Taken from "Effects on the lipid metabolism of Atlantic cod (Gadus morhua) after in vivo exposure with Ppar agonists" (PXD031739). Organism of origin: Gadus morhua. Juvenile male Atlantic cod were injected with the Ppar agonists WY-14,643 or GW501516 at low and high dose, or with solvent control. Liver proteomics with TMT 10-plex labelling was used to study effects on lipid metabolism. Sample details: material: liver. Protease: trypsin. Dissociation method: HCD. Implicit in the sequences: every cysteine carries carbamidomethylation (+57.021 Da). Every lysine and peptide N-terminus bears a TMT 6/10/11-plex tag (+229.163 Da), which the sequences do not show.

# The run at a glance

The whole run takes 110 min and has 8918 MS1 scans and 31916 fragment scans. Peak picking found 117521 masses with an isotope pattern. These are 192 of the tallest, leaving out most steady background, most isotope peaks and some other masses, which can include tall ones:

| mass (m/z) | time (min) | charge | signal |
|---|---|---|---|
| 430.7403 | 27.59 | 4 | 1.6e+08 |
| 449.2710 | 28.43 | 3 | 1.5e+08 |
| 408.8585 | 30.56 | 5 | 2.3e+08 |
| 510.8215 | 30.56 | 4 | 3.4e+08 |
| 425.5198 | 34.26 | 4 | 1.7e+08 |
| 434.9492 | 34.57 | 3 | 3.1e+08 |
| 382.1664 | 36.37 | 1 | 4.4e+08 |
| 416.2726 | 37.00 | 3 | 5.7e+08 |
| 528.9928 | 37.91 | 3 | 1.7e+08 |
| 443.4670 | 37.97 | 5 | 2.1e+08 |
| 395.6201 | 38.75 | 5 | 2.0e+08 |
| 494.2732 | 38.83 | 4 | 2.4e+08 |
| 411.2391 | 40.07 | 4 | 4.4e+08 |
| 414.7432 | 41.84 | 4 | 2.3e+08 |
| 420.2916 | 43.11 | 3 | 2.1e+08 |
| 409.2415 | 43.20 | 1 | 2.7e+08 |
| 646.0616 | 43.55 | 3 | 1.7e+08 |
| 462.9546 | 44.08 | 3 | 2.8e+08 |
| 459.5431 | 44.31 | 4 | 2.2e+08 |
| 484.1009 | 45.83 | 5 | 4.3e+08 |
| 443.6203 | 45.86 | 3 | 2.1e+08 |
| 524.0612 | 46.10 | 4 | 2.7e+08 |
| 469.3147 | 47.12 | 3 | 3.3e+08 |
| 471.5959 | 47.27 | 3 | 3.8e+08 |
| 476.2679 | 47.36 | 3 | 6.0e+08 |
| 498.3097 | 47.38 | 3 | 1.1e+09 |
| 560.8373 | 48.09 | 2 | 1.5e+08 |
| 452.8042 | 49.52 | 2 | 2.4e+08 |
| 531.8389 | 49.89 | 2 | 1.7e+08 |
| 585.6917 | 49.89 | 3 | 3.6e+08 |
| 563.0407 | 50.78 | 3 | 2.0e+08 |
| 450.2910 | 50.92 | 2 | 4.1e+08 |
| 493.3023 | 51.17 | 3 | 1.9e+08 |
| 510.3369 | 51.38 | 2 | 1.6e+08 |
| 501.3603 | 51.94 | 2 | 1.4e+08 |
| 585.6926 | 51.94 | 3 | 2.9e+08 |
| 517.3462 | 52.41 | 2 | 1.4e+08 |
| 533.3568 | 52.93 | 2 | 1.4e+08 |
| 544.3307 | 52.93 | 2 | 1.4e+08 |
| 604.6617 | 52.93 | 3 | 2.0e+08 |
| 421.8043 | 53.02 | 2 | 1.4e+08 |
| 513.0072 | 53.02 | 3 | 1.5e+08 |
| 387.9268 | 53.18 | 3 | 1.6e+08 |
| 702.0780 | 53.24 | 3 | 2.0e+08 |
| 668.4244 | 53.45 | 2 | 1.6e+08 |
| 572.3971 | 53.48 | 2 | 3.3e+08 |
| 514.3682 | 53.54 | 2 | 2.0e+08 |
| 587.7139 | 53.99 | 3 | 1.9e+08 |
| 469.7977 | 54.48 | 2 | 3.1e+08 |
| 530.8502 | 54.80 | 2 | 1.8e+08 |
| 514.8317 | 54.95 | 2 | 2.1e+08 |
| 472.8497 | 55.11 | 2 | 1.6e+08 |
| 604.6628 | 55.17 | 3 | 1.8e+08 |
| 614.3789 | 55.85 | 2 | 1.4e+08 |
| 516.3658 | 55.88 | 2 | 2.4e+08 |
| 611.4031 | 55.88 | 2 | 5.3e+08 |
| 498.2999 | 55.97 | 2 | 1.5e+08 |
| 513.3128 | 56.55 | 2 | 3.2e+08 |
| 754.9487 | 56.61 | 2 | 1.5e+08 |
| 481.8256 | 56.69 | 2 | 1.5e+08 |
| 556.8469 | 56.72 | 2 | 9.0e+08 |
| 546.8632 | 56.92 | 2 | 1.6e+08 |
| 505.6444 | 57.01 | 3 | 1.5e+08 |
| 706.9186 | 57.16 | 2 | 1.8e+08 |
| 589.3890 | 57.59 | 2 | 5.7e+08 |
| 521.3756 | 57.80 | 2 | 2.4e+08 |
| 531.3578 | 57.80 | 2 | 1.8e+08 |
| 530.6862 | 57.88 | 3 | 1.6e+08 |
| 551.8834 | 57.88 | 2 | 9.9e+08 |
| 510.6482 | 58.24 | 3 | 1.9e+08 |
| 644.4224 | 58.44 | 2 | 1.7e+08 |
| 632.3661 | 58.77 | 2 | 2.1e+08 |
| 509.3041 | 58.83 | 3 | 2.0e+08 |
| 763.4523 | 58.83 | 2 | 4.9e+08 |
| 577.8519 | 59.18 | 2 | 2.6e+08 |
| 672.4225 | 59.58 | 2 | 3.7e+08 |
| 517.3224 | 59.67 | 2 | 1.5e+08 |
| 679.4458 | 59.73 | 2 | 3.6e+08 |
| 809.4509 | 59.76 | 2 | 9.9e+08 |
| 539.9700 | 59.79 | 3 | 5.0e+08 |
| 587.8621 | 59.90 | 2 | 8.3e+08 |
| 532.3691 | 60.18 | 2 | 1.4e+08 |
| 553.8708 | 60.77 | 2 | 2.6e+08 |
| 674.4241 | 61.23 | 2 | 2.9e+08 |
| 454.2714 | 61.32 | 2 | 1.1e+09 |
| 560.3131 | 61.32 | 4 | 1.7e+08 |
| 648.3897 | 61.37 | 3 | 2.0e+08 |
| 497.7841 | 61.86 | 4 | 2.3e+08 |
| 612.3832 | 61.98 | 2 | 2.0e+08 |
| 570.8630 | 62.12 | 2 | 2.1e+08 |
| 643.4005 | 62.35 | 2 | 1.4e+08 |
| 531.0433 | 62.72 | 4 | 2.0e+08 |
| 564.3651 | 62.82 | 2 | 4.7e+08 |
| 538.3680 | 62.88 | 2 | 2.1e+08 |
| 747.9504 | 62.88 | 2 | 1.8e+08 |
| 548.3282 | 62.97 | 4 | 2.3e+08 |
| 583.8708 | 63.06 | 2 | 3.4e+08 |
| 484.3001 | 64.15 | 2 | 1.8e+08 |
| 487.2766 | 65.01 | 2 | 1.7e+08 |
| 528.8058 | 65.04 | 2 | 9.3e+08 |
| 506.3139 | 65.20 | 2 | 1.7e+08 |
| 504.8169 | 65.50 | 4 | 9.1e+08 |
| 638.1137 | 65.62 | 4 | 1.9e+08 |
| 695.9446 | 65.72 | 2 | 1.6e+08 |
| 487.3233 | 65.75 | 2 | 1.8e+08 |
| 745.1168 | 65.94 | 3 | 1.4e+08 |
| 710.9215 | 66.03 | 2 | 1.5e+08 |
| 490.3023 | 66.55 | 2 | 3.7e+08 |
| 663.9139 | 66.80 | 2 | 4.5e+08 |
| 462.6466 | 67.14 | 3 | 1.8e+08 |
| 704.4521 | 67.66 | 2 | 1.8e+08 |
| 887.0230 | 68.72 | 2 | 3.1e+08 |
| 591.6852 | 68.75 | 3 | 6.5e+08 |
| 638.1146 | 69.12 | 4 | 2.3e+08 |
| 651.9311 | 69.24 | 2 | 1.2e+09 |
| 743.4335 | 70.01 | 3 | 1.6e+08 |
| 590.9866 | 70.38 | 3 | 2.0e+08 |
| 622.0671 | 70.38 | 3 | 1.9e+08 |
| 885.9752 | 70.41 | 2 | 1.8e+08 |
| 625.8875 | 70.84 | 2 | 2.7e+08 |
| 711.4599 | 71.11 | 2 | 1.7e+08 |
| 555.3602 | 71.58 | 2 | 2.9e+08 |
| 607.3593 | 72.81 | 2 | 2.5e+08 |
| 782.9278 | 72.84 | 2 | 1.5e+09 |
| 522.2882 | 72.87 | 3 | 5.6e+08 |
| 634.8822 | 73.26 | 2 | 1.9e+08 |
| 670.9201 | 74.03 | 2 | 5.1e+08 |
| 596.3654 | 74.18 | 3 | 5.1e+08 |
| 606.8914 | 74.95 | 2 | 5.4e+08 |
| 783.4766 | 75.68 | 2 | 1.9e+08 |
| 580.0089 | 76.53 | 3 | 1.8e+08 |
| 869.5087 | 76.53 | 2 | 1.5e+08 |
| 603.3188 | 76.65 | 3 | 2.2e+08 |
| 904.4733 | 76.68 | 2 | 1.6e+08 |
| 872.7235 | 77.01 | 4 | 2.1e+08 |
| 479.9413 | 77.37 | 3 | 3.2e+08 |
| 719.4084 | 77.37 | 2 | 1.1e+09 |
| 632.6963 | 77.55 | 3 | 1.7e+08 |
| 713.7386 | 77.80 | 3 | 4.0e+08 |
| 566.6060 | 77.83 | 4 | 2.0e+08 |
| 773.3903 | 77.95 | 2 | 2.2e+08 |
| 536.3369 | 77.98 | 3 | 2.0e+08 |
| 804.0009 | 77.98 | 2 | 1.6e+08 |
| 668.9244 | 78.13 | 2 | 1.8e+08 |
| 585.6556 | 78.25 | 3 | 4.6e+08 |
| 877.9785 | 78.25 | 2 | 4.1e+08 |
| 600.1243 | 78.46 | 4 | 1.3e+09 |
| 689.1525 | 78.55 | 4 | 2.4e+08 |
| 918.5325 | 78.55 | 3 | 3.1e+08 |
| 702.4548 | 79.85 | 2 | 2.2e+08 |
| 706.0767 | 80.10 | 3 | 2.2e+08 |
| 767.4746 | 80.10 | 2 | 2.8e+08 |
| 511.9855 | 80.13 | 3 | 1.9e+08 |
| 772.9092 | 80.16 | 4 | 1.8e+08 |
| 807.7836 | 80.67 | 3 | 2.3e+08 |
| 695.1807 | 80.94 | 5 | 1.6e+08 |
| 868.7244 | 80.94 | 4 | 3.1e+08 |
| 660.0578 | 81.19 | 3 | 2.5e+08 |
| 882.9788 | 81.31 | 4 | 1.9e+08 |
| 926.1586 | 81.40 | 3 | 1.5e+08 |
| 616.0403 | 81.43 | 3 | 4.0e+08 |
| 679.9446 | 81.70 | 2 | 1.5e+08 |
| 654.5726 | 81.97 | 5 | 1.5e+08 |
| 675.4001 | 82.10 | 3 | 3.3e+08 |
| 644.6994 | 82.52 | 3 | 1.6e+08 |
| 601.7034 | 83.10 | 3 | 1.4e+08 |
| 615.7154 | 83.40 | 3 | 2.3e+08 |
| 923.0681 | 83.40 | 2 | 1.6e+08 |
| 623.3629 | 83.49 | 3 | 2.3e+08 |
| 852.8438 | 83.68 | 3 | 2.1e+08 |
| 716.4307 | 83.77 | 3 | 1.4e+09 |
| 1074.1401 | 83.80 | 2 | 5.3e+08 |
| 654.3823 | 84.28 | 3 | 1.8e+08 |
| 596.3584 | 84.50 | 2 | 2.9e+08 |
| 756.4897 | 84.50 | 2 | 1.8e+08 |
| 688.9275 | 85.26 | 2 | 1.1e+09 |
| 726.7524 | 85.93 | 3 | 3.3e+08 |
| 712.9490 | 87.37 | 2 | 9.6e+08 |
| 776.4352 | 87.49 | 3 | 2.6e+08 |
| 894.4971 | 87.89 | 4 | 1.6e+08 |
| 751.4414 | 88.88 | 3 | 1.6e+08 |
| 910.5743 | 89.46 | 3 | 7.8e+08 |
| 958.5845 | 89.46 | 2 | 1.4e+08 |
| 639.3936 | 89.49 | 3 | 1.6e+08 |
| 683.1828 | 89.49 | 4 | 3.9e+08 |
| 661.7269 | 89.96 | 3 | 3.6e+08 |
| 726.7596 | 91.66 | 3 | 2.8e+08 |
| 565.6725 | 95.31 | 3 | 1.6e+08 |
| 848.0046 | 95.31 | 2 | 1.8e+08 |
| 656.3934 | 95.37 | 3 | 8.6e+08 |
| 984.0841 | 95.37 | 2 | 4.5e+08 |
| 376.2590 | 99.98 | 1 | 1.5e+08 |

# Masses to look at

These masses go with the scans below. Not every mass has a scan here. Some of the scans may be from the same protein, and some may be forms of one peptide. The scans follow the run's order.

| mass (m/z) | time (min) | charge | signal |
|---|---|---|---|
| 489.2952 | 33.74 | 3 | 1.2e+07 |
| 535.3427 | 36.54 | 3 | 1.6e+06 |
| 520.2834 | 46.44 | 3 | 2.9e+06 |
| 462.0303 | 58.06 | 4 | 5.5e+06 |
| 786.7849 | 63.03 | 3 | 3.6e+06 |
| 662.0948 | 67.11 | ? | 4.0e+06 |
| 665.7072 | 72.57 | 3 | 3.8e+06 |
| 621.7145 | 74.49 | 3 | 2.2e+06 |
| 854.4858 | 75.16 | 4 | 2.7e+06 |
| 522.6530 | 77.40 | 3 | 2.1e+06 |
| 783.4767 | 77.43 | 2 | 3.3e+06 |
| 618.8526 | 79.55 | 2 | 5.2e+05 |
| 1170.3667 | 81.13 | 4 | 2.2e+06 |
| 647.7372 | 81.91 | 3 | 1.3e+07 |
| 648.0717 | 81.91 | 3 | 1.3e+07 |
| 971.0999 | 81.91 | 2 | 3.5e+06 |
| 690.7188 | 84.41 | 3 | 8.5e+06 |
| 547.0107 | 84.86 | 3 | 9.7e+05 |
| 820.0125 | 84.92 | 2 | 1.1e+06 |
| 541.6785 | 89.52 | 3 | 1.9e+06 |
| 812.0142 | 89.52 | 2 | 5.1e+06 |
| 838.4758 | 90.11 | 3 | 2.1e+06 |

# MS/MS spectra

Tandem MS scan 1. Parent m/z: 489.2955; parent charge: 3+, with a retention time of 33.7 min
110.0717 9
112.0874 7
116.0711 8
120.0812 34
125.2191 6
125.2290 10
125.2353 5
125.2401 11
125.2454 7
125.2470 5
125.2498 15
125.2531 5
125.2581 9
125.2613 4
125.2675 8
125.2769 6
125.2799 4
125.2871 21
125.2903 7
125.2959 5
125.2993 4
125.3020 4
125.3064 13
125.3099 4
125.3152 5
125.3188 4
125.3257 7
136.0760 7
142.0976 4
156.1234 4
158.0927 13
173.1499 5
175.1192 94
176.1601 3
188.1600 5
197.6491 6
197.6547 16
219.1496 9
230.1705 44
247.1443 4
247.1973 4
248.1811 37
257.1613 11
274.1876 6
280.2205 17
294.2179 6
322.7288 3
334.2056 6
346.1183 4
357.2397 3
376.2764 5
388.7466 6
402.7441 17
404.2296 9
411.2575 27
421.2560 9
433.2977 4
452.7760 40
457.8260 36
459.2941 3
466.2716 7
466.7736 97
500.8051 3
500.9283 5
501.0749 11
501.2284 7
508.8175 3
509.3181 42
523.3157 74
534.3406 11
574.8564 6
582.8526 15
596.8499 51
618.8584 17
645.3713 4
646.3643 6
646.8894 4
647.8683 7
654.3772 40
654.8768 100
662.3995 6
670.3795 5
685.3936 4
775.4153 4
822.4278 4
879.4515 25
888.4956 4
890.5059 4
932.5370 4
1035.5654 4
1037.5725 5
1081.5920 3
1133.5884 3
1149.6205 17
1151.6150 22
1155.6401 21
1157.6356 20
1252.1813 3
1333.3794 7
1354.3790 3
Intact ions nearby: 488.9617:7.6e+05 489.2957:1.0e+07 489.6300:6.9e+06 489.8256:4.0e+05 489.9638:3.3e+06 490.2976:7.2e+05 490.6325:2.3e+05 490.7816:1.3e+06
Best candidate: KGCQIFVR
Assignment confidence: 99%
From: RRM domain-containing protein (A0A8C4ZBA1)
Annotated peaks: 466.7736 b4^2+; 175.1192 y1; 523.3157 b5^2+; 596.8499 b6^2+; 230.1705 intact tag; 120.0812 imm. F; 879.4515 y7; 402.7441 b3^2+; 158.0927 y1-17; 257.1613 y2-17; 534.3406 y4; 421.2560 y3; 404.2296 y3-17; 112.0874 imm. R-17; 662.3995 y5; 274.1876 y2; 294.2179 b1^2+; 822.4278 y6; 932.5370 b4; 346.1183 internal-GCQ; 645.3713 y5-17; 322.7288 b2^2+

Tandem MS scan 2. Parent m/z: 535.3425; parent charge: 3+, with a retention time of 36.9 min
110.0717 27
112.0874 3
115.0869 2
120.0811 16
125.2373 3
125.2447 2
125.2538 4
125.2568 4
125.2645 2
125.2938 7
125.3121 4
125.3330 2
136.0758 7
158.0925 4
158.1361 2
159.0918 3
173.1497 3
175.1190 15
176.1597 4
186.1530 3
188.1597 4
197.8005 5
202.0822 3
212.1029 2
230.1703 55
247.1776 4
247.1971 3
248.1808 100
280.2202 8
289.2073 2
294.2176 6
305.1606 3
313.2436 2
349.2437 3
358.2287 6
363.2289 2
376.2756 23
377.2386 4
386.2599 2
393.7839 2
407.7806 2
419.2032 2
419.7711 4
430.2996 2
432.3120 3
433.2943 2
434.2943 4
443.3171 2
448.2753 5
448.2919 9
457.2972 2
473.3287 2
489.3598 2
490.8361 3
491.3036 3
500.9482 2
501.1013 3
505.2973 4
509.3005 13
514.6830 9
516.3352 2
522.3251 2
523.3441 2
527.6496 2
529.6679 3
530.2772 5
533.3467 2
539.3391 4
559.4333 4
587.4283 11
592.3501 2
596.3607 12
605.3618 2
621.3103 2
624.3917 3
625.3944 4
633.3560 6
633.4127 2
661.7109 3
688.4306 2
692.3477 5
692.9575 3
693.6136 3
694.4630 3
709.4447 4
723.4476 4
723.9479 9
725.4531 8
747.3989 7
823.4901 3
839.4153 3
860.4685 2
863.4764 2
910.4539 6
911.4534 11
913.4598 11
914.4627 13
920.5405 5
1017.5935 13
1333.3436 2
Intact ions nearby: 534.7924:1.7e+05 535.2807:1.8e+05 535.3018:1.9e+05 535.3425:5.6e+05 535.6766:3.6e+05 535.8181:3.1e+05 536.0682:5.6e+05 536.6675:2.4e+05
Best candidate: KPPNIGYK
Assignment confidence: 99%
From: Developmentally regulated GTP binding protein 1 (drg1, A0A8C4ZMF3)
Annotated peaks: 230.1703 intact tag; 376.2756 y1; 1017.5935 y7; 509.3005 y7^2+; 596.3607 y3; 587.4283 b1; 448.2919 b4^2+; 136.0758 imm. Y; 294.2176 b1^2+; 920.5405 y6; 539.3391 y2; 709.4447 y4; 559.4333 a1; 823.4901 y5; 529.6679 precursor-17^3+; 533.3467 b6^2+

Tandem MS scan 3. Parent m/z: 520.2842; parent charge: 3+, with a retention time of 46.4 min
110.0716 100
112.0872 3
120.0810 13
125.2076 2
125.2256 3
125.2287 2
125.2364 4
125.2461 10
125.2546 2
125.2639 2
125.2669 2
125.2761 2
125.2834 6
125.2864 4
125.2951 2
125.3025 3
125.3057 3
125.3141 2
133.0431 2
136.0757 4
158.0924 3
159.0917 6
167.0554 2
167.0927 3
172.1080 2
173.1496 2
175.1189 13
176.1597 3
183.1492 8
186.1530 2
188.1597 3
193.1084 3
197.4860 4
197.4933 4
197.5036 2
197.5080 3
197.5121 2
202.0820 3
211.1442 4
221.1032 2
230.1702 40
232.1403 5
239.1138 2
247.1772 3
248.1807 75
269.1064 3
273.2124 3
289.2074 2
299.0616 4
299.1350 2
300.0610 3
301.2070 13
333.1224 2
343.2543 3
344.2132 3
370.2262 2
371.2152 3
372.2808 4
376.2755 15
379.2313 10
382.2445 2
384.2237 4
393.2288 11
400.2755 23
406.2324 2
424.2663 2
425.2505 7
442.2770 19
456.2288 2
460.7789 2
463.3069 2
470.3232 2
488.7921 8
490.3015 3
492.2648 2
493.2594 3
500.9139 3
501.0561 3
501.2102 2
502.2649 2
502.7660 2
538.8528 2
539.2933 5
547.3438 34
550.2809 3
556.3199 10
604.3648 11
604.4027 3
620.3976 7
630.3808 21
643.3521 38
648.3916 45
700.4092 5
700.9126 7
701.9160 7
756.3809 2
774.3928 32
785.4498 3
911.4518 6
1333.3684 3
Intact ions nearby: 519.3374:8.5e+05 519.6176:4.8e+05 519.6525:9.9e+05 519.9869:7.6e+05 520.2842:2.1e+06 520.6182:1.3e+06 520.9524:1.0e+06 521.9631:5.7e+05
Best candidate: AVFTHMSNPIGR
Assignment confidence: 99%
From: Thymidine phosphorylase (LOC115542463, A0A8C4ZII5)
Annotated peaks: 110.0716 imm. H; 648.3916 b4; 230.1702 intact tag; 643.3521 y6; 547.3438 b3; 774.3928 y7; 400.2755 b2; 630.3808 b4-18; 442.2770 y4; 301.2070 b1; 175.1189 y1; 120.0810 imm. F; 393.2288 b5^2+; 556.3199 y5; 183.1492 internal-PI-28; 425.2505 y4-17; 620.3976 a4; 911.4518 y8; 539.2933 y5-17; 232.1403 y2; 384.2237 b5-18^2+; 372.2808 a2; 211.1442 internal-PI; 158.0924 y1-17; 269.1064 internal-HM; 785.4498 b5; 550.2809 b8-18^2+; 112.0872 imm. R-17; 202.0820 internal-SN; 273.2124 a1; 493.2594 b7-18^2+; 221.1032 internal-TH-18; 502.7660 b7^2+ 13C; 502.2649 b7^2+; 299.1350 internal-SNP; 456.2288 y8^2+; 424.2663 y4-18; 756.3809 y7-18; 333.1224 internal-MSN; 239.1138 internal-TH

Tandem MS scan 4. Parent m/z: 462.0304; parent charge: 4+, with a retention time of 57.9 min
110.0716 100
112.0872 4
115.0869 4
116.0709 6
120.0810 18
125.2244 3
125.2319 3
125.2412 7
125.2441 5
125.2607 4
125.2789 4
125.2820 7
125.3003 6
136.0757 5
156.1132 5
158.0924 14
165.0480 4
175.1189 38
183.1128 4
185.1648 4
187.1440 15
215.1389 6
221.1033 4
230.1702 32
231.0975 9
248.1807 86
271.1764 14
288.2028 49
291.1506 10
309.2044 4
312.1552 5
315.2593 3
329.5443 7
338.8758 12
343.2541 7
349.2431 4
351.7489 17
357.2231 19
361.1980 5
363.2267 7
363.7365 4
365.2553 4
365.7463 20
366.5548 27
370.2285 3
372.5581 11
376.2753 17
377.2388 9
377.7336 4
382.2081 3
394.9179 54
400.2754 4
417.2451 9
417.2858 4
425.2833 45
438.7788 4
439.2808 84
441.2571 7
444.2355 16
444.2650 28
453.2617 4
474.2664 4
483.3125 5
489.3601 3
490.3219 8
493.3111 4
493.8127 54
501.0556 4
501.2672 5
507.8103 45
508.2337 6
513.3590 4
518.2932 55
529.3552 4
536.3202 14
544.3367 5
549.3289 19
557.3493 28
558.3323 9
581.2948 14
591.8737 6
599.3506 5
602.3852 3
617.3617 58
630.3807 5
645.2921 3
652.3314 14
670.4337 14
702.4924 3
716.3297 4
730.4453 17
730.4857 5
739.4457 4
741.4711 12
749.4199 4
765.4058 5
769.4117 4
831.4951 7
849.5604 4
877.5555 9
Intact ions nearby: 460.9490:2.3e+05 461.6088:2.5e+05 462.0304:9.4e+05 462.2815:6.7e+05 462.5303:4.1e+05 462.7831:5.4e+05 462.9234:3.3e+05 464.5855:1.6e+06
Best candidate: unidentified

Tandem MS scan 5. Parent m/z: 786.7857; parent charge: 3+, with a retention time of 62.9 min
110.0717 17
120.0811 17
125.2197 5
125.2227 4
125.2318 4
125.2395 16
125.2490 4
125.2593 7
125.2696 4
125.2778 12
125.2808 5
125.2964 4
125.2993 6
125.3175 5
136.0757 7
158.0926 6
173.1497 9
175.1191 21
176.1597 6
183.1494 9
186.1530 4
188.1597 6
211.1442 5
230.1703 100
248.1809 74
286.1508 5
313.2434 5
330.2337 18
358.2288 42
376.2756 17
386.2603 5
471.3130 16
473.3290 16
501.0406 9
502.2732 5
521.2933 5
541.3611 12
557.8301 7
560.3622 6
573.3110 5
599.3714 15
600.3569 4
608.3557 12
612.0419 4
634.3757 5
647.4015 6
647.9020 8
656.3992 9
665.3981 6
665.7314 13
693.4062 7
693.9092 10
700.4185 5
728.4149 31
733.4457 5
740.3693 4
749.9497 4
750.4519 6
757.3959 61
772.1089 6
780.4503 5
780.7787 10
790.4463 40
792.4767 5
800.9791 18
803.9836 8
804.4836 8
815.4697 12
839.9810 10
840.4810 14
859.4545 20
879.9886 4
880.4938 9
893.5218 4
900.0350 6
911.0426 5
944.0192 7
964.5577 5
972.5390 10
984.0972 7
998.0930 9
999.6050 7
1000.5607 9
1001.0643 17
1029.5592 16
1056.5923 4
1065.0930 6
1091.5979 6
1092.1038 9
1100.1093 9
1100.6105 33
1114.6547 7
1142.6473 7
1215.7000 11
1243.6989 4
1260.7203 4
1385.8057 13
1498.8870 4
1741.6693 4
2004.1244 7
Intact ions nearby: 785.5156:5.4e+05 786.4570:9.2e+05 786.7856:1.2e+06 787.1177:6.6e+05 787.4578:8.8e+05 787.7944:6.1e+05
Best candidate: QLQEMLGLTKPSAAQGAR via the M+1 peak
Assignment confidence: 99%
From: Protein transport protein SEC23 (A0A8C5AYD1)
Annotated peaks: 230.1703 intact tag; 757.3959 y8; 358.2288 b1; 728.4149 b4; 175.1191 y1; 859.4545 b5; 800.9791 b10^2+; 330.2337 a1; 1001.0643 y17^2+ 13C; 1029.5592 b7; 471.3130 b2; 599.3714 b3; 1385.8057 y12; 815.4697 y14^2+; 608.3557 y10^2+; 1215.7000 y10; 693.9092 y12^2+ 13C; 780.7787 precursor-17^3+; 972.5390 b6; 1000.5607 y17^2+; 880.4938 y15^2+ 13C; 944.0192 y16^2+; 1114.6547 y9; 1142.6473 b8; 693.4062 y12^2+; 557.8301 y9^2+; 750.4519 y13^2+ 13C; 158.0926 y1-17; 780.4503 precursor-18^3+; 700.4185 a4; 573.3110 y6; 286.1508 y3-17; 502.2732 y5; 1498.8870 y13; 1056.5923 b16^2+; 879.9886 y15^2+; 1243.6989 b9; 740.3693 y8-17; 749.9497 y13^2+

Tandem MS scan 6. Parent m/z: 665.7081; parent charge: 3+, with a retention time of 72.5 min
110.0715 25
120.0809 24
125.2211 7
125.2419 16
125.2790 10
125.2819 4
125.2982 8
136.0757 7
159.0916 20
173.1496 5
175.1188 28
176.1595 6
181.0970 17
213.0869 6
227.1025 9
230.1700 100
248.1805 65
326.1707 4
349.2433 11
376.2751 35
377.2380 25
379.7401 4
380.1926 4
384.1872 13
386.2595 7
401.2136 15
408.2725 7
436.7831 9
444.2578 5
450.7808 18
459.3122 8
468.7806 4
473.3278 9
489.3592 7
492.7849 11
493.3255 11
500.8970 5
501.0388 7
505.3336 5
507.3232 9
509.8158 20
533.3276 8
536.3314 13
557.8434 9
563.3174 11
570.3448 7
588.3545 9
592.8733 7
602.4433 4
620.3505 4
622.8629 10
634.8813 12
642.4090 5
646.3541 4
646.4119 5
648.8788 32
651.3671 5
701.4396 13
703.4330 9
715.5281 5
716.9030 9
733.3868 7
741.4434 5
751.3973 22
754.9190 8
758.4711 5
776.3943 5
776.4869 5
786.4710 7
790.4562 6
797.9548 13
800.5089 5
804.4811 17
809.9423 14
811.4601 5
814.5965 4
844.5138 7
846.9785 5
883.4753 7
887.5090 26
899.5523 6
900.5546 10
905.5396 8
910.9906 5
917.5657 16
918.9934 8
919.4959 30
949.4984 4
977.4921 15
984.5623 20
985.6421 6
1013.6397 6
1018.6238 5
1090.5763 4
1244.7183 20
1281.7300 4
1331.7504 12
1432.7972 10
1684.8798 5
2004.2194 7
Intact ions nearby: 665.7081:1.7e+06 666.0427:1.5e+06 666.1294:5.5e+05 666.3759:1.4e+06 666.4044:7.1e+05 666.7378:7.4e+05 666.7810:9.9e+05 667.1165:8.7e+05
Best candidate: FWTSPELFKPER
Assignment confidence: 99%
From: Cytochrome P450 3A27-like (LOC115559586, A0A8C5BD77)
Annotated peaks: 230.1700 intact tag; 175.1188 y1; 377.2380 b1; 120.0809 imm. F; 751.3973 b4; 509.8158 y6^2+; 159.0916 imm. W; 1244.7183 y8; 401.2136 y3; 977.4921 b6; 809.9423 y11^2+; 384.1872 y3-17; 797.9548 b9^2+; 1331.7504 y9; 563.3174 b2; 349.2433 a1; 1432.7972 y10; 622.8629 y8^2+; 716.9030 y10^2+; 905.5396 y5; 844.5138 internal-PELFK; 733.3868 b4-18; 758.4711 y4; 1018.6238 y6; 741.4434 y4-17; 646.3541 b3-18; 1090.5763 b7; 379.7401 y4^2+; 949.4984 a6

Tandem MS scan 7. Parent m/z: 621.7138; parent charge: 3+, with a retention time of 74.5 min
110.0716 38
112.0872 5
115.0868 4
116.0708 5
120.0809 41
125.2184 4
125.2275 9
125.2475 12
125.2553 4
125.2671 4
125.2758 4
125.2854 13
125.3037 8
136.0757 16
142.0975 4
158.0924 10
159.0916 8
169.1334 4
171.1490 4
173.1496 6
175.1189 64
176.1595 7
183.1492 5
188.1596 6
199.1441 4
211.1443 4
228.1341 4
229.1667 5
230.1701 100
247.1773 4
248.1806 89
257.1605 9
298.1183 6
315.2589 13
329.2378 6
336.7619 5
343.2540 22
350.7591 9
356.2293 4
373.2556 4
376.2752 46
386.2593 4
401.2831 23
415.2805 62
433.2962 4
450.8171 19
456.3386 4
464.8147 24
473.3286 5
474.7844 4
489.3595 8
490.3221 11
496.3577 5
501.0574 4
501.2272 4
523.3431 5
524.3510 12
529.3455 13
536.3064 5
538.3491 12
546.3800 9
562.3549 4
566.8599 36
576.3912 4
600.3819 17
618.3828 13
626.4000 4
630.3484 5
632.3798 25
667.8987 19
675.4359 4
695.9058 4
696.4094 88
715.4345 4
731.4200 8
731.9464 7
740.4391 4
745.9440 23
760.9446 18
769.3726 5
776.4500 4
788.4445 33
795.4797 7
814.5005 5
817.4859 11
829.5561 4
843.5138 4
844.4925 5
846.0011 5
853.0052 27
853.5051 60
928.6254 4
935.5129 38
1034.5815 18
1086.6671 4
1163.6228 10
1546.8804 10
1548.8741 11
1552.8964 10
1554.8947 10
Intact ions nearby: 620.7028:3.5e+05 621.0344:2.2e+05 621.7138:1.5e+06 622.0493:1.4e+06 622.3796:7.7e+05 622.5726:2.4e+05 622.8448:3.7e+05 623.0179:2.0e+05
Best candidate: LKEVFGMAGVVVR
Assignment confidence: 99%
From: RRM domain-containing protein (A0A8C4ZBA1)
Annotated peaks: 230.1701 intact tag; 696.4094 b9^2+; 175.1189 y1; 415.2805 b3^2+; 120.0809 imm. F; 935.5129 y9; 566.8599 b6^2+; 788.4445 y8; 632.3798 b7^2+; 464.8147 b4^2+; 745.9440 b10^2+; 343.2540 b1; 667.8987 b8^2+; 1034.5815 y10; 760.9446 y12^2+; 600.3819 y6; 529.3455 y5; 315.2589 a1; 538.3491 b5^2+; 1163.6228 y11; 158.0924 y1-17; 350.7591 b2^2+; 257.1605 y2-17; 731.4200 y7; 795.4797 b11^2+; 112.0872 imm. R-17; 829.5561 b3; 199.1441 internal-VV; 356.2293 y3-17; 171.1490 internal-VV-28; 373.2556 y3; 928.6254 b4; 228.1341 internal-AGV

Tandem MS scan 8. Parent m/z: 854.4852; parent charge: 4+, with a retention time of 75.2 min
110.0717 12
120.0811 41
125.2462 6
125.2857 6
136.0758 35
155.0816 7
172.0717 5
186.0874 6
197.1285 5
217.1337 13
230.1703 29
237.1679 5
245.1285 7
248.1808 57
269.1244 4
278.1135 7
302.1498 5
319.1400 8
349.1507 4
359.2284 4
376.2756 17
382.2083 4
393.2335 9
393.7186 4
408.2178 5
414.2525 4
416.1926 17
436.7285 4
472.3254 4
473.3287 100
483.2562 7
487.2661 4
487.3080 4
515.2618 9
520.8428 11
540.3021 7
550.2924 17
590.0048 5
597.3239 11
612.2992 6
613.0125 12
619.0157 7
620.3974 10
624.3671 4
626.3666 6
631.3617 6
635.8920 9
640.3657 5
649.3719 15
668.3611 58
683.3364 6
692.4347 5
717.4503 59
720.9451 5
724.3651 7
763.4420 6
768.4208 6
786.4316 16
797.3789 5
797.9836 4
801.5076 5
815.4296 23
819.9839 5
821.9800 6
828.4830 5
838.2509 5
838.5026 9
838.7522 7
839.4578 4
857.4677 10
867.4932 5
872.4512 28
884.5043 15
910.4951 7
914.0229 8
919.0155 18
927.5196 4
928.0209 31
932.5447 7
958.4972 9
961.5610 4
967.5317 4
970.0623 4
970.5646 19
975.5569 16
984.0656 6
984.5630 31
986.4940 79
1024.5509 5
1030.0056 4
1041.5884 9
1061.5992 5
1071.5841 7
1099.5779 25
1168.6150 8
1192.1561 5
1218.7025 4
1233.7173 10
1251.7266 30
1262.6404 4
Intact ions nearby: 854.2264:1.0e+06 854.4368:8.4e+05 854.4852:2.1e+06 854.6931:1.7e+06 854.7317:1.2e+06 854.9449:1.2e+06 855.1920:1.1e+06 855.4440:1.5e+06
Best candidate: GLSHTGGTLDKLESIPGFNVSQPFPK via the M+1 peak
Assignment confidence: 98%
From: Thymidine phosphorylase (LOC115542463, A0A8C4ZII5)
Annotated peaks: 473.3287 y2; 717.4503 y4; 120.0811 imm. F; 984.5630 b15^2+; 928.0209 b14^2+; 230.1703 intact tag; 919.0155 b14-18^2+; 416.1926 internal-PGFN; 376.2756 y1; 975.5569 b15-18^2+; 884.5043 b13^2+; 110.0717 imm. H; 620.3974 y3; 515.2618 internal-PGFNV; 1168.6150 b10; 319.1400 internal-GFN; 932.5447 y6; 619.0157 b14^3+; 763.4420 b11^2+; 1192.1561 b19^2+; 819.9839 b12^2+; 828.4830 y5-17; 590.0048 b13^3+; 237.1679 y2^2+; 302.1498 internal-PGF; 1061.5992 b17^2+; 624.3671 b4; 487.3080 b3; 839.4578 b7; 359.2284 y4^2+

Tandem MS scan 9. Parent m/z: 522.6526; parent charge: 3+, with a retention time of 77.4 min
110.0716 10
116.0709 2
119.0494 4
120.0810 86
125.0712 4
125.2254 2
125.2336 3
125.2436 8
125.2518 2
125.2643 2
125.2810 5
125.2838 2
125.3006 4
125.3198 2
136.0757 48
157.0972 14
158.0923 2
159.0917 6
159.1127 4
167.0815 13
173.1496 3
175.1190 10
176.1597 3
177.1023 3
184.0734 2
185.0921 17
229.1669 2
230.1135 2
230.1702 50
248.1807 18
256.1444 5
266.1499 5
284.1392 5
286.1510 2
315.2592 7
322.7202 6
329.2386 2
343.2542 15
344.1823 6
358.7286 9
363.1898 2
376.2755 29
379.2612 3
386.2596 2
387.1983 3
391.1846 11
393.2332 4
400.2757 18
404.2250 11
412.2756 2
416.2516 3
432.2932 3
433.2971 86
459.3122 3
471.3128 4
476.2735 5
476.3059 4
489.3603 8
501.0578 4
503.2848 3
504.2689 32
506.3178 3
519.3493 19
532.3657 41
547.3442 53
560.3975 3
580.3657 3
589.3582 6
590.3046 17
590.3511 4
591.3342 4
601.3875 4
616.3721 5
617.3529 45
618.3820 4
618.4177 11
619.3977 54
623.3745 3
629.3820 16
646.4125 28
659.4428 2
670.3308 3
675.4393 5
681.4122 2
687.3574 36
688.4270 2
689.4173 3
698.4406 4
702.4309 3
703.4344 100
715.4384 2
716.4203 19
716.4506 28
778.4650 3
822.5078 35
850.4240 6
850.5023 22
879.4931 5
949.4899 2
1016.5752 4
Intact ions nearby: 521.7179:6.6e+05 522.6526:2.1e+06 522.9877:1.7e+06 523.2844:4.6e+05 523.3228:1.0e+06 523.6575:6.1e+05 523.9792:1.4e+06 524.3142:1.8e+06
Best candidate: IGFVGFPSVGK
Assignment confidence: 99%
From: Developmentally regulated GTP binding protein 1 (drg1, A0A8C4ZMF3)
Annotated peaks: 703.4344 b5; 433.2971 y2; 120.0810 imm. F; 619.3977 y4; 547.3442 b3; 230.1702 intact tag; 532.3657 y3; 822.5078 a6; 376.2755 y1; 716.4506 y5; 646.4125 b4; 850.5023 b6; 519.3493 a3; 400.2757 b2; 185.0921 internal-PS; 343.2542 b1; 157.0972 internal-VG; 167.0815 internal-PS-18; 618.4177 a4; 358.7286 y5^2+; 315.2592 a1; 675.4393 a5; 698.4406 y5-18; 1016.5752 b8-18; 601.3875 y4-18

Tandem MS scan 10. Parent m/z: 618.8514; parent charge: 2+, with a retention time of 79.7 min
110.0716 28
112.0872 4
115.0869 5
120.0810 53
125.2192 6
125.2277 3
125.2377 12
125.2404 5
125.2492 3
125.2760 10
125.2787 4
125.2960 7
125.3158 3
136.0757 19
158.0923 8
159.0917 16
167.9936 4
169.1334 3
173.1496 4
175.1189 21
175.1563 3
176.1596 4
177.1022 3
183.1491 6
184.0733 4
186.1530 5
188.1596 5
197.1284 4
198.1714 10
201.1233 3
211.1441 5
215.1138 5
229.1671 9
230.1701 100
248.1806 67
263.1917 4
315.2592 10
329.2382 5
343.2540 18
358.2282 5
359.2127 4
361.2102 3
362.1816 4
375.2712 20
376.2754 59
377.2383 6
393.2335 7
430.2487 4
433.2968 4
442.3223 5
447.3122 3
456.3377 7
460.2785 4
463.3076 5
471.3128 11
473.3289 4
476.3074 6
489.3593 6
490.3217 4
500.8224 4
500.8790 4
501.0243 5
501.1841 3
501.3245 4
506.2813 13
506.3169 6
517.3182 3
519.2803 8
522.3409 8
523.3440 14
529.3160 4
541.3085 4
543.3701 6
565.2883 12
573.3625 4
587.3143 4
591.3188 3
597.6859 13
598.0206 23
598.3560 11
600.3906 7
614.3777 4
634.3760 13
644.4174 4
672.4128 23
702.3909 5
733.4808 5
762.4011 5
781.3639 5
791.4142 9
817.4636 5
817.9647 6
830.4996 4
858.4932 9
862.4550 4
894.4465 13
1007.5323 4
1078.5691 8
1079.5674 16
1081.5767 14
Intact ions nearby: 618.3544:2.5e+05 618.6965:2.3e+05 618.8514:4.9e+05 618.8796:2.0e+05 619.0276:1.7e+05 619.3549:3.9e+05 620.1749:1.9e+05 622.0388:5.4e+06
Best candidate: ILSEWFGR
Assignment confidence: 80%
From: DIS3-like exonuclease 2 (dis3l2, A0A8C5BZA2), if the peptide is right
Annotated peaks: 230.1701 intact tag; 120.0810 imm. F; 672.4128 b4; 175.1189 y1; 343.2540 b1; 159.0917 imm. W; 894.4465 y7; 565.2883 y4; 315.2592 a1; 858.4932 b5; 158.0923 y1-17; 456.3377 b2; 543.3701 b3; 781.3639 y6; 215.1138 y2-17; 362.1816 y3-17; 830.4996 a5; 644.4174 a4; 112.0872 imm. R-17

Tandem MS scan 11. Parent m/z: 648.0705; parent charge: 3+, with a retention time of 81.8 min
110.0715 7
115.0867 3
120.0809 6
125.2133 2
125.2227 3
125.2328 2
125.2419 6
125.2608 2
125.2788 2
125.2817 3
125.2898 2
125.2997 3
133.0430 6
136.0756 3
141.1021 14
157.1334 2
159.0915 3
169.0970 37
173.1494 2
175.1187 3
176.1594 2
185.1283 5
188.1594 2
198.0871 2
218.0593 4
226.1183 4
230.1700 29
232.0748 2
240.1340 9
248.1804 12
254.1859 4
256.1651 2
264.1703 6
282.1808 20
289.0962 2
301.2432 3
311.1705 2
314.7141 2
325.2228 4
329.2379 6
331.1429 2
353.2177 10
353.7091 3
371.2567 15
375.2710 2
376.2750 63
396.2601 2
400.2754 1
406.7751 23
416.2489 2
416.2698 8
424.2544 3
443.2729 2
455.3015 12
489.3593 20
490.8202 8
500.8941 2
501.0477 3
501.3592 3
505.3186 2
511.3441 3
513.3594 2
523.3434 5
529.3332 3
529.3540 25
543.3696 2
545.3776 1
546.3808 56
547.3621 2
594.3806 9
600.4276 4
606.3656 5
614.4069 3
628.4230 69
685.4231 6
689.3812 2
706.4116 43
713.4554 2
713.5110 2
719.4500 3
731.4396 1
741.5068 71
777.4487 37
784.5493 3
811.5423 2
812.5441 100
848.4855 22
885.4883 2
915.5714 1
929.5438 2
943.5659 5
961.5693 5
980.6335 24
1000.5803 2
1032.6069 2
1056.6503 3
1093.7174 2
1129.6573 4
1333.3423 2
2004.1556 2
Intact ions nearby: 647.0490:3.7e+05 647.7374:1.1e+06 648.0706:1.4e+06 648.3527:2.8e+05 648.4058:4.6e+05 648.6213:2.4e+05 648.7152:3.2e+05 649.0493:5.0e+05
Best candidate: VSLVLAPALAACGLK via the M+1 peak
Assignment confidence: 99%
From: Thymidine phosphorylase (LOC115542463, A0A8C4ZII5)
Annotated peaks: 812.5441 b6; 741.5068 b5; 628.4230 b4; 376.2750 y1; 546.3808 y3; 706.4116 y4; 169.0970 internal-AP; 777.4487 y5; 230.1700 intact tag; 529.3540 b3; 980.6335 b8; 848.4855 y6; 282.1808 internal-LAP; 489.3593 y2; 141.1021 internal-AP-28; 353.2177 internal-LAPA; 240.1340 internal-APA; 416.2698 b2; 329.2379 b1; 133.0430 imm. C(cam); 961.5693 y7; 185.1283 internal-LA; 218.0593 internal-CG; 600.4276 a4; 1129.6573 y9; 353.7091 y4^2+; 501.3592 a3; 511.3441 b3-18; 424.2544 internal-PALAA; 301.2432 a1; 784.5493 a6; 689.3812 y4-17; 713.5110 a5; 157.1334 internal-LA-28; 232.0748 internal-AC; 331.1429 internal-CGL; 1032.6069 y8; 1093.7174 b9; 256.1651 internal-ALA; 289.0962 internal-ACG

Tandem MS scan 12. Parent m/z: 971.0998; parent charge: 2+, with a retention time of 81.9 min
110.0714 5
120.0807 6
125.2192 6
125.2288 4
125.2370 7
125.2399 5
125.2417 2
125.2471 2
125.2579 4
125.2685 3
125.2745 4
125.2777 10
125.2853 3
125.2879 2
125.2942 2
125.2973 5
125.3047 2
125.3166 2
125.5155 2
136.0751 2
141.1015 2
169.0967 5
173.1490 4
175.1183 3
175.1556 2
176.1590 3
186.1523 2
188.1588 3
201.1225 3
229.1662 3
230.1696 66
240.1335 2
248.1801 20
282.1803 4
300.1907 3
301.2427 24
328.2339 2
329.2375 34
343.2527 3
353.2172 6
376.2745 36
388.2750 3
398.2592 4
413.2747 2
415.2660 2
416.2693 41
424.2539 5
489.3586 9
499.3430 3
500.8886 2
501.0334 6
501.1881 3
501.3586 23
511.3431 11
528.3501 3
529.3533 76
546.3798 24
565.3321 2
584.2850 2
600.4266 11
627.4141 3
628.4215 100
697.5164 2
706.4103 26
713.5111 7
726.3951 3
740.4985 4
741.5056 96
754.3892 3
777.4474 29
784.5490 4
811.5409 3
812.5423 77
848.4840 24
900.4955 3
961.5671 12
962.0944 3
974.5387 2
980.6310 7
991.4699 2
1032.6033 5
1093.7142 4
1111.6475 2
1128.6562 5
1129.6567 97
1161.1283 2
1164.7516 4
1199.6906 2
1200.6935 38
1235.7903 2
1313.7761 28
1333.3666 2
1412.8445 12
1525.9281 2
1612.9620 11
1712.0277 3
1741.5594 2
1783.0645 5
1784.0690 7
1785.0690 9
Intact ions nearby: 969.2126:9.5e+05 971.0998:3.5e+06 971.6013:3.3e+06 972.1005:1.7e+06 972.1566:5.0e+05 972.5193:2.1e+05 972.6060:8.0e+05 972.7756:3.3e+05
Best candidate: VSLVLAPALAACGLK
Assignment confidence: 99%
From: Thymidine phosphorylase (LOC115542463, A0A8C4ZII5)
Annotated peaks: 628.4215 b4; 1129.6567 y9; 741.5056 b5; 812.5423 b6; 529.3533 b3; 230.1696 intact tag; 416.2693 b2; 1200.6935 y10; 376.2745 y1; 329.2375 b1; 777.4474 y5; 1313.7761 y11; 706.4103 y4; 546.3798 y3; 848.4840 y6; 301.2427 a1; 501.3586 a3; 961.5671 y7; 1412.8445 y12; 600.4266 a4; 511.3431 b3-18; 1612.9620 y14; 489.3586 y2; 980.6310 b8; 713.5111 a5; 353.2172 internal-LAPA; 169.0967 internal-AP; 424.2539 internal-PALAA; 1032.6033 y8; 1093.7142 b9; 1164.7516 b10; 282.1803 internal-LAP; 398.2592 b2-18; 784.5490 a6; 388.2750 a2; 300.1907 internal-SLV; 962.0944 precursor-18^2+; 201.1225 internal-SL; 1525.9281 y13; 1235.7903 b11; 240.1335 internal-APA; 565.3321 y9^2+; 141.1015 internal-AP-28; 413.2747 internal-SLVL; 584.2850 internal-PALAAC

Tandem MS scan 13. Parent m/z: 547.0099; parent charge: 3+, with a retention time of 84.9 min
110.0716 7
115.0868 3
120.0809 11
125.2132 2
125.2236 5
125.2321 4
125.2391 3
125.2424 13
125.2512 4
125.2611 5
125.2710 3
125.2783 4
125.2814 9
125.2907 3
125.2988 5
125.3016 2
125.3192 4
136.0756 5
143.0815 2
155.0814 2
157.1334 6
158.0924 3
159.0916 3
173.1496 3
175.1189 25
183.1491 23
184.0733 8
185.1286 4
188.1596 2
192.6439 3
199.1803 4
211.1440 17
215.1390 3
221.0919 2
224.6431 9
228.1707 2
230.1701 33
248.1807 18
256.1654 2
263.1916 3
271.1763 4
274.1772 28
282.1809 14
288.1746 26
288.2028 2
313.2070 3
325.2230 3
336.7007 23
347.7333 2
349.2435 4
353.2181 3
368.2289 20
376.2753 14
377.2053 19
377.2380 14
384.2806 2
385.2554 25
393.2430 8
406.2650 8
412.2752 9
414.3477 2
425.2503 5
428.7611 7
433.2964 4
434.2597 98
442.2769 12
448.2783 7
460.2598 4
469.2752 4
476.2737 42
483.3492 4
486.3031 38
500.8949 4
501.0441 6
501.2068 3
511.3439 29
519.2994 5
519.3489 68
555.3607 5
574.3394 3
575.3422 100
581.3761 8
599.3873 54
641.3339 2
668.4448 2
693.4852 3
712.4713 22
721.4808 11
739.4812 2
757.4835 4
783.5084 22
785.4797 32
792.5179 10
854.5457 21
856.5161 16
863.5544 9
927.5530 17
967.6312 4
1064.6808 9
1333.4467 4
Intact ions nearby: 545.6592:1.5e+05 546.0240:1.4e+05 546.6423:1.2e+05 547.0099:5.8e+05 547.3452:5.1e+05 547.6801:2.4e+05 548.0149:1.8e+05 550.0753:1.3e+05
Best candidate: M[+15.9949]VVPLAALLTPLR
Assignment confidence: 99%
From: Protein transport protein SEC23 (A0A8C5AYD1)
Annotated peaks: 575.3422 b3; 599.3873 y5; 476.2737 b2; 486.3031 y4; 230.1701 intact tag; 785.4797 b5; 511.3439 b3-64; 175.1189 y1; 385.2554 y3; 183.1491 internal-PL-28; 783.5084 y7; 712.4713 y6; 854.5457 y8; 368.2289 y3-17; 377.2053 b1; 211.1440 internal-PL; 927.5530 b7; 856.5161 b6; 282.1809 internal-PLA; 721.4808 b5-64; 792.5179 b6-64; 412.2752 b2-64; 1064.6808 y10; 863.5544 b7-64; 581.3761 y5-18; 448.2783 a2; 157.1334 internal-LA-28; 469.2752 y4-17; 185.1286 internal-LA; 967.6312 y9; 757.4835 a5; 271.1763 y2-17; 215.1390 internal-LT; 158.0924 y1-17; 353.2181 internal-PLAA; 115.0868 internal-AA-28; 288.2028 y2; 256.1654 internal-LAA; 347.7333 y6-18^2+; 143.0815 internal-AA

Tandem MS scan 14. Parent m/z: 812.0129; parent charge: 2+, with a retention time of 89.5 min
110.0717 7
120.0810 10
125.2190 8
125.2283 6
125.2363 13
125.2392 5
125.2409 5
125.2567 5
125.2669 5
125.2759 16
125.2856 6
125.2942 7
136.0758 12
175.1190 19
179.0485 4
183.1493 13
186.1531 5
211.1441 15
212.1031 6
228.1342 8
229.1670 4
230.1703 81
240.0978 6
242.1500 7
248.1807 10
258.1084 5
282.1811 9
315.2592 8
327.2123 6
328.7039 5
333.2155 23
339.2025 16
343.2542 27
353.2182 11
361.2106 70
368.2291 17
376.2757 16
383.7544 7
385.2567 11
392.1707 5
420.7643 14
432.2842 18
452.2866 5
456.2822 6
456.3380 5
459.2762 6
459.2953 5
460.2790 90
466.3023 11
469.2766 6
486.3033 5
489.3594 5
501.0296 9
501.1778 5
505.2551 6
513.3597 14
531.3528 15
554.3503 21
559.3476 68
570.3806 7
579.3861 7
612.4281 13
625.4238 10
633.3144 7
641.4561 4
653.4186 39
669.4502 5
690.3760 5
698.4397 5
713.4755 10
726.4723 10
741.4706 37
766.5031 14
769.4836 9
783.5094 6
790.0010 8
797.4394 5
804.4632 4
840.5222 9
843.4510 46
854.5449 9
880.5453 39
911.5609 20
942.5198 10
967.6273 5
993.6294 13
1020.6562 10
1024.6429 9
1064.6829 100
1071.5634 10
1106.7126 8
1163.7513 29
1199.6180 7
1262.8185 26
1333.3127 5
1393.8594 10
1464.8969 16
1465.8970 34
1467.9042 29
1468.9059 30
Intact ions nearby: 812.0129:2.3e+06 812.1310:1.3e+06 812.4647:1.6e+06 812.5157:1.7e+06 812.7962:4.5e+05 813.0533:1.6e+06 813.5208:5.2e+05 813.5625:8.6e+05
Compared with scan 13, this peptide measures about 16.00 Da lighter. The peaks in common include scan 13's y1, y3, y4, y7, y8, y9 and y10. Shifted by that mass: scan 13's b1 to 361.2106, b2 to 460.2790, b3 to 559.3476, b5 to 769.4836, b6 to 840.5222.
Best candidate: MVVPLAALLTPLR
Assignment confidence: 99%
From: Protein transport protein SEC23 (A0A8C5AYD1)
Annotated peaks: 1064.6829 y10; 460.2790 b2; 230.1703 intact tag; 361.2106 b1; 559.3476 b3; 1163.7513 y11; 1262.8185 y12; 333.2155 a1; 911.5609 b7; 175.1190 y1; 432.2842 a2; 368.2291 y3-17; 531.3528 a3; 466.3023 internal-PLAAL; 385.2567 y3; 353.2182 internal-PLAA; 769.4836 b5; 840.5222 b6; 854.5449 y8; 1024.6429 b8; 282.1811 internal-PLA; 579.3861 internal-PLAALL; 469.2766 y4-17; 783.5094 y7; 486.3033 y4; 967.6273 y9
Apparently also in the isolation window: LPNVINILQQEVPIQICGR, charge 3, m/z 811.80; its peaks: 392.1707 y3; 505.2551 y4; 554.3503 b3; 633.3144 y5; 653.4186 b4; 766.5031 b5; 843.4510 y7; 880.5453 b6; 942.5198 y8; 993.6294 b7; 1071.5634 y9; 1106.7126 b8; 1199.6180 y10

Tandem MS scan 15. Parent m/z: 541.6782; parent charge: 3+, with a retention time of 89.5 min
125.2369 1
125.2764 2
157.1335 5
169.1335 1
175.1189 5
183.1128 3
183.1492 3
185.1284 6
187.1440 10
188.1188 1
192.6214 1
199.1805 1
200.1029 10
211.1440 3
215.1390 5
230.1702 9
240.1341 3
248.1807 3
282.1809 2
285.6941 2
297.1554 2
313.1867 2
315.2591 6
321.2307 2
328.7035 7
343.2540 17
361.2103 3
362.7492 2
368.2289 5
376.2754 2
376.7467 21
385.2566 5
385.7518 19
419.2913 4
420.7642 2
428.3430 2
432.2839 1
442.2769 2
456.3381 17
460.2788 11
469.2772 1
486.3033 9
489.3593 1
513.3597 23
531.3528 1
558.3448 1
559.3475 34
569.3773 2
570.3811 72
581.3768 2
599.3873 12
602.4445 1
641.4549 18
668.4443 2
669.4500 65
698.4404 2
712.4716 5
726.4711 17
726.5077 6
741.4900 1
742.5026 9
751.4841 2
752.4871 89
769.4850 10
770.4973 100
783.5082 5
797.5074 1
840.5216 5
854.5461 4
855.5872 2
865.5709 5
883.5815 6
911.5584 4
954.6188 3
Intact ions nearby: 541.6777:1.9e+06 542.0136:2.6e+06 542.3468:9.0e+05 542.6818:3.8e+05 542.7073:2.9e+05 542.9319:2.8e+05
The same neutral mass as scan 14, in a different charge state and at about the same time. The peaks in common include that scan's b5, b6, b7, y1, y3, y4, y7 and y8.
Best candidate: MVVPLAALLTPLR
Assignment confidence: 99%
From: Protein transport protein SEC23 (A0A8C5AYD1)
Annotated peaks: 559.3475 b3; 599.3873 y5; 460.2788 b2; 769.4850 b5; 230.1702 intact tag; 486.3033 y4; 712.4716 y6; 368.2289 y3-17; 175.1189 y1; 840.5216 b6; 385.2566 y3; 783.5082 y7; 854.5461 y8; 911.5584 b7; 361.2103 b1; 581.3768 y5-18; 531.3528 a3; 432.2839 a2; 741.4900 a5; 469.2772 y4-17

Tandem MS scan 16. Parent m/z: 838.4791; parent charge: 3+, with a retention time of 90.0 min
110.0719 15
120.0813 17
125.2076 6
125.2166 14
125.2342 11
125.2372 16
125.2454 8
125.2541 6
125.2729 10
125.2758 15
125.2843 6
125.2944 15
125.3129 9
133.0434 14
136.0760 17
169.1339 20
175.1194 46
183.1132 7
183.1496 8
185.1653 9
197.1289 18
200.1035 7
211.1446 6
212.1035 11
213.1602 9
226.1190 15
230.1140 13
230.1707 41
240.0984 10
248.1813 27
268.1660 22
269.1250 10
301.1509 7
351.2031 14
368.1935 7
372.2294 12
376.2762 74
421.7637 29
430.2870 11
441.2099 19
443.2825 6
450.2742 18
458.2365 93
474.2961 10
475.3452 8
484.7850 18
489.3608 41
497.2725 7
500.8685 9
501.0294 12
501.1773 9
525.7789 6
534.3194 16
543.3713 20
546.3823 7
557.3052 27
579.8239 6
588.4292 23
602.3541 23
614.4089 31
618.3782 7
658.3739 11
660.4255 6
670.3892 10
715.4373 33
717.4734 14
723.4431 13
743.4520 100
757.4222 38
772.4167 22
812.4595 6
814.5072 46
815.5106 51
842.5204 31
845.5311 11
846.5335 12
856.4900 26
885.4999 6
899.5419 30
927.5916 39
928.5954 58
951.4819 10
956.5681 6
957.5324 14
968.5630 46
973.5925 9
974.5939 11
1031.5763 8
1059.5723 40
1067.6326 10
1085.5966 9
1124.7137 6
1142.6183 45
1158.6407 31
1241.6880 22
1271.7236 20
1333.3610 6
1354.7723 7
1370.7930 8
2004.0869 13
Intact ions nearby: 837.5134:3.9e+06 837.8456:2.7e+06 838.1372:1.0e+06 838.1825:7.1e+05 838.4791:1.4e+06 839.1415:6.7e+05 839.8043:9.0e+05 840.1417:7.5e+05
Best candidate: SILAEVGCVIVGQTVSLVPADR via the M+1 peak
Assignment confidence: 90%
From: Thymidine phosphorylase (LOC115542463, A0A8C4ZII5)
Annotated peaks: 743.4520 b5; 458.2365 y4; 175.1194 y1; 1142.6183 y11; 230.1707 intact tag; 1059.5723 b8; 757.4222 y7; 614.4089 b4; 842.5204 b6; 1158.6407 b9; 899.5419 b7; 557.3052 y5; 856.4900 y8; 1241.6880 y12; 268.1660 internal-VPA; 543.3713 b3; 1271.7236 b10; 441.2099 y4-17; 133.0434 imm. C(cam); 957.5324 y9; 430.2870 b2; 670.3892 y6; 1085.5966 y10; 1031.5763 a8; 1370.7930 b11; 1354.7723 y13

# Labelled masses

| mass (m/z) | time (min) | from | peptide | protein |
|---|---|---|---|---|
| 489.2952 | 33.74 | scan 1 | KGCQIFVR | RRM domain-containing protein (A0A8C4ZBA1) |
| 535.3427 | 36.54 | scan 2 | KPPNIGYK | drg1 |
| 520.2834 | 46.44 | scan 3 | AVFTHMSNPIGR | Thymidine phosphorylase (A0A8C4ZII5) |
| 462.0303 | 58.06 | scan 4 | unknown | - |
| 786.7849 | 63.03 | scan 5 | QLQEMLGLTKPSAAQGAR via the M+1 peak | Protein transport protein SEC23 (A0A8C5AYD1) |
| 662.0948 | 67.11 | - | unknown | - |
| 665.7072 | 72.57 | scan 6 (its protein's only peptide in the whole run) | FWTSPELFKPER | Cytochrome P450 3A27-like (A0A8C5BD77) (rests on one peptide) |
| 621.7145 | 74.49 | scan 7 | LKEVFGMAGVVVR | RRM domain-containing protein (A0A8C4ZBA1) |
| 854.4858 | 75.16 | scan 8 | GLSHTGGTLDKLESIPGFNVSQPFPK via the M+1 peak | Thymidine phosphorylase (A0A8C4ZII5) |
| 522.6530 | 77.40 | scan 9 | IGFVGFPSVGK | drg1 |
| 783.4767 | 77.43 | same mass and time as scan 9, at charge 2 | IGFVGFPSVGK | drg1 |
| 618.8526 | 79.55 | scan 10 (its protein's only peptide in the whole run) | ILSEWFGR (uncertain) | dis3l2, if the peptide is right (rests on one peptide) |
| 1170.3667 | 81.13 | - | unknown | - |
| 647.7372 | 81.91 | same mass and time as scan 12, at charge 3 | VSLVLAPALAACGLK | Thymidine phosphorylase (A0A8C4ZII5) |
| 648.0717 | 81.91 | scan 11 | VSLVLAPALAACGLK via the M+1 peak | Thymidine phosphorylase (A0A8C4ZII5) |
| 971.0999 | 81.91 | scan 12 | VSLVLAPALAACGLK | Thymidine phosphorylase (A0A8C4ZII5) |
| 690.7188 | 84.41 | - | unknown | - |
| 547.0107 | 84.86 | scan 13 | M[+15.9949]VVPLAALLTPLR | Protein transport protein SEC23 (A0A8C5AYD1) |
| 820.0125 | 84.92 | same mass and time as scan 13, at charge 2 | M[+15.9949]VVPLAALLTPLR | Protein transport protein SEC23 (A0A8C5AYD1) |
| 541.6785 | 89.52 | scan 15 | MVVPLAALLTPLR | Protein transport protein SEC23 (A0A8C5AYD1) |
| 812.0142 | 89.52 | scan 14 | MVVPLAALLTPLR | Protein transport protein SEC23 (A0A8C5AYD1) |
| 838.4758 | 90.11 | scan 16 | SILAEVGCVIVGQTVSLVPADR via the M+1 peak | Thymidine phosphorylase (A0A8C4ZII5) |

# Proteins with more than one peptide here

- Scans 1 and 7: 2 peptides of RRM domain-containing protein (A0A8C4ZBA1). These scans cover residues 220-232 and 561-568 of its 640 residues.
- Scans 2 and 9: 2 peptides of Developmentally regulated GTP binding protein 1 (drg1, A0A8C4ZMF3). These scans cover residues 66-76 and 174-181 of its 372 residues.
- Scans 3, 8, 11, 12 and 16: 4 peptides of Thymidine phosphorylase (LOC115542463, A0A8C4ZII5). These scans cover residues 97-111, 119-144, 147-168 and 240-251 of its 456 residues.
- Scans 5, 13, 14 and 15: 2 peptides of Protein transport protein SEC23 (A0A8C5AYD1). These scans cover residues 34-46 and 199-216 of its 769 residues.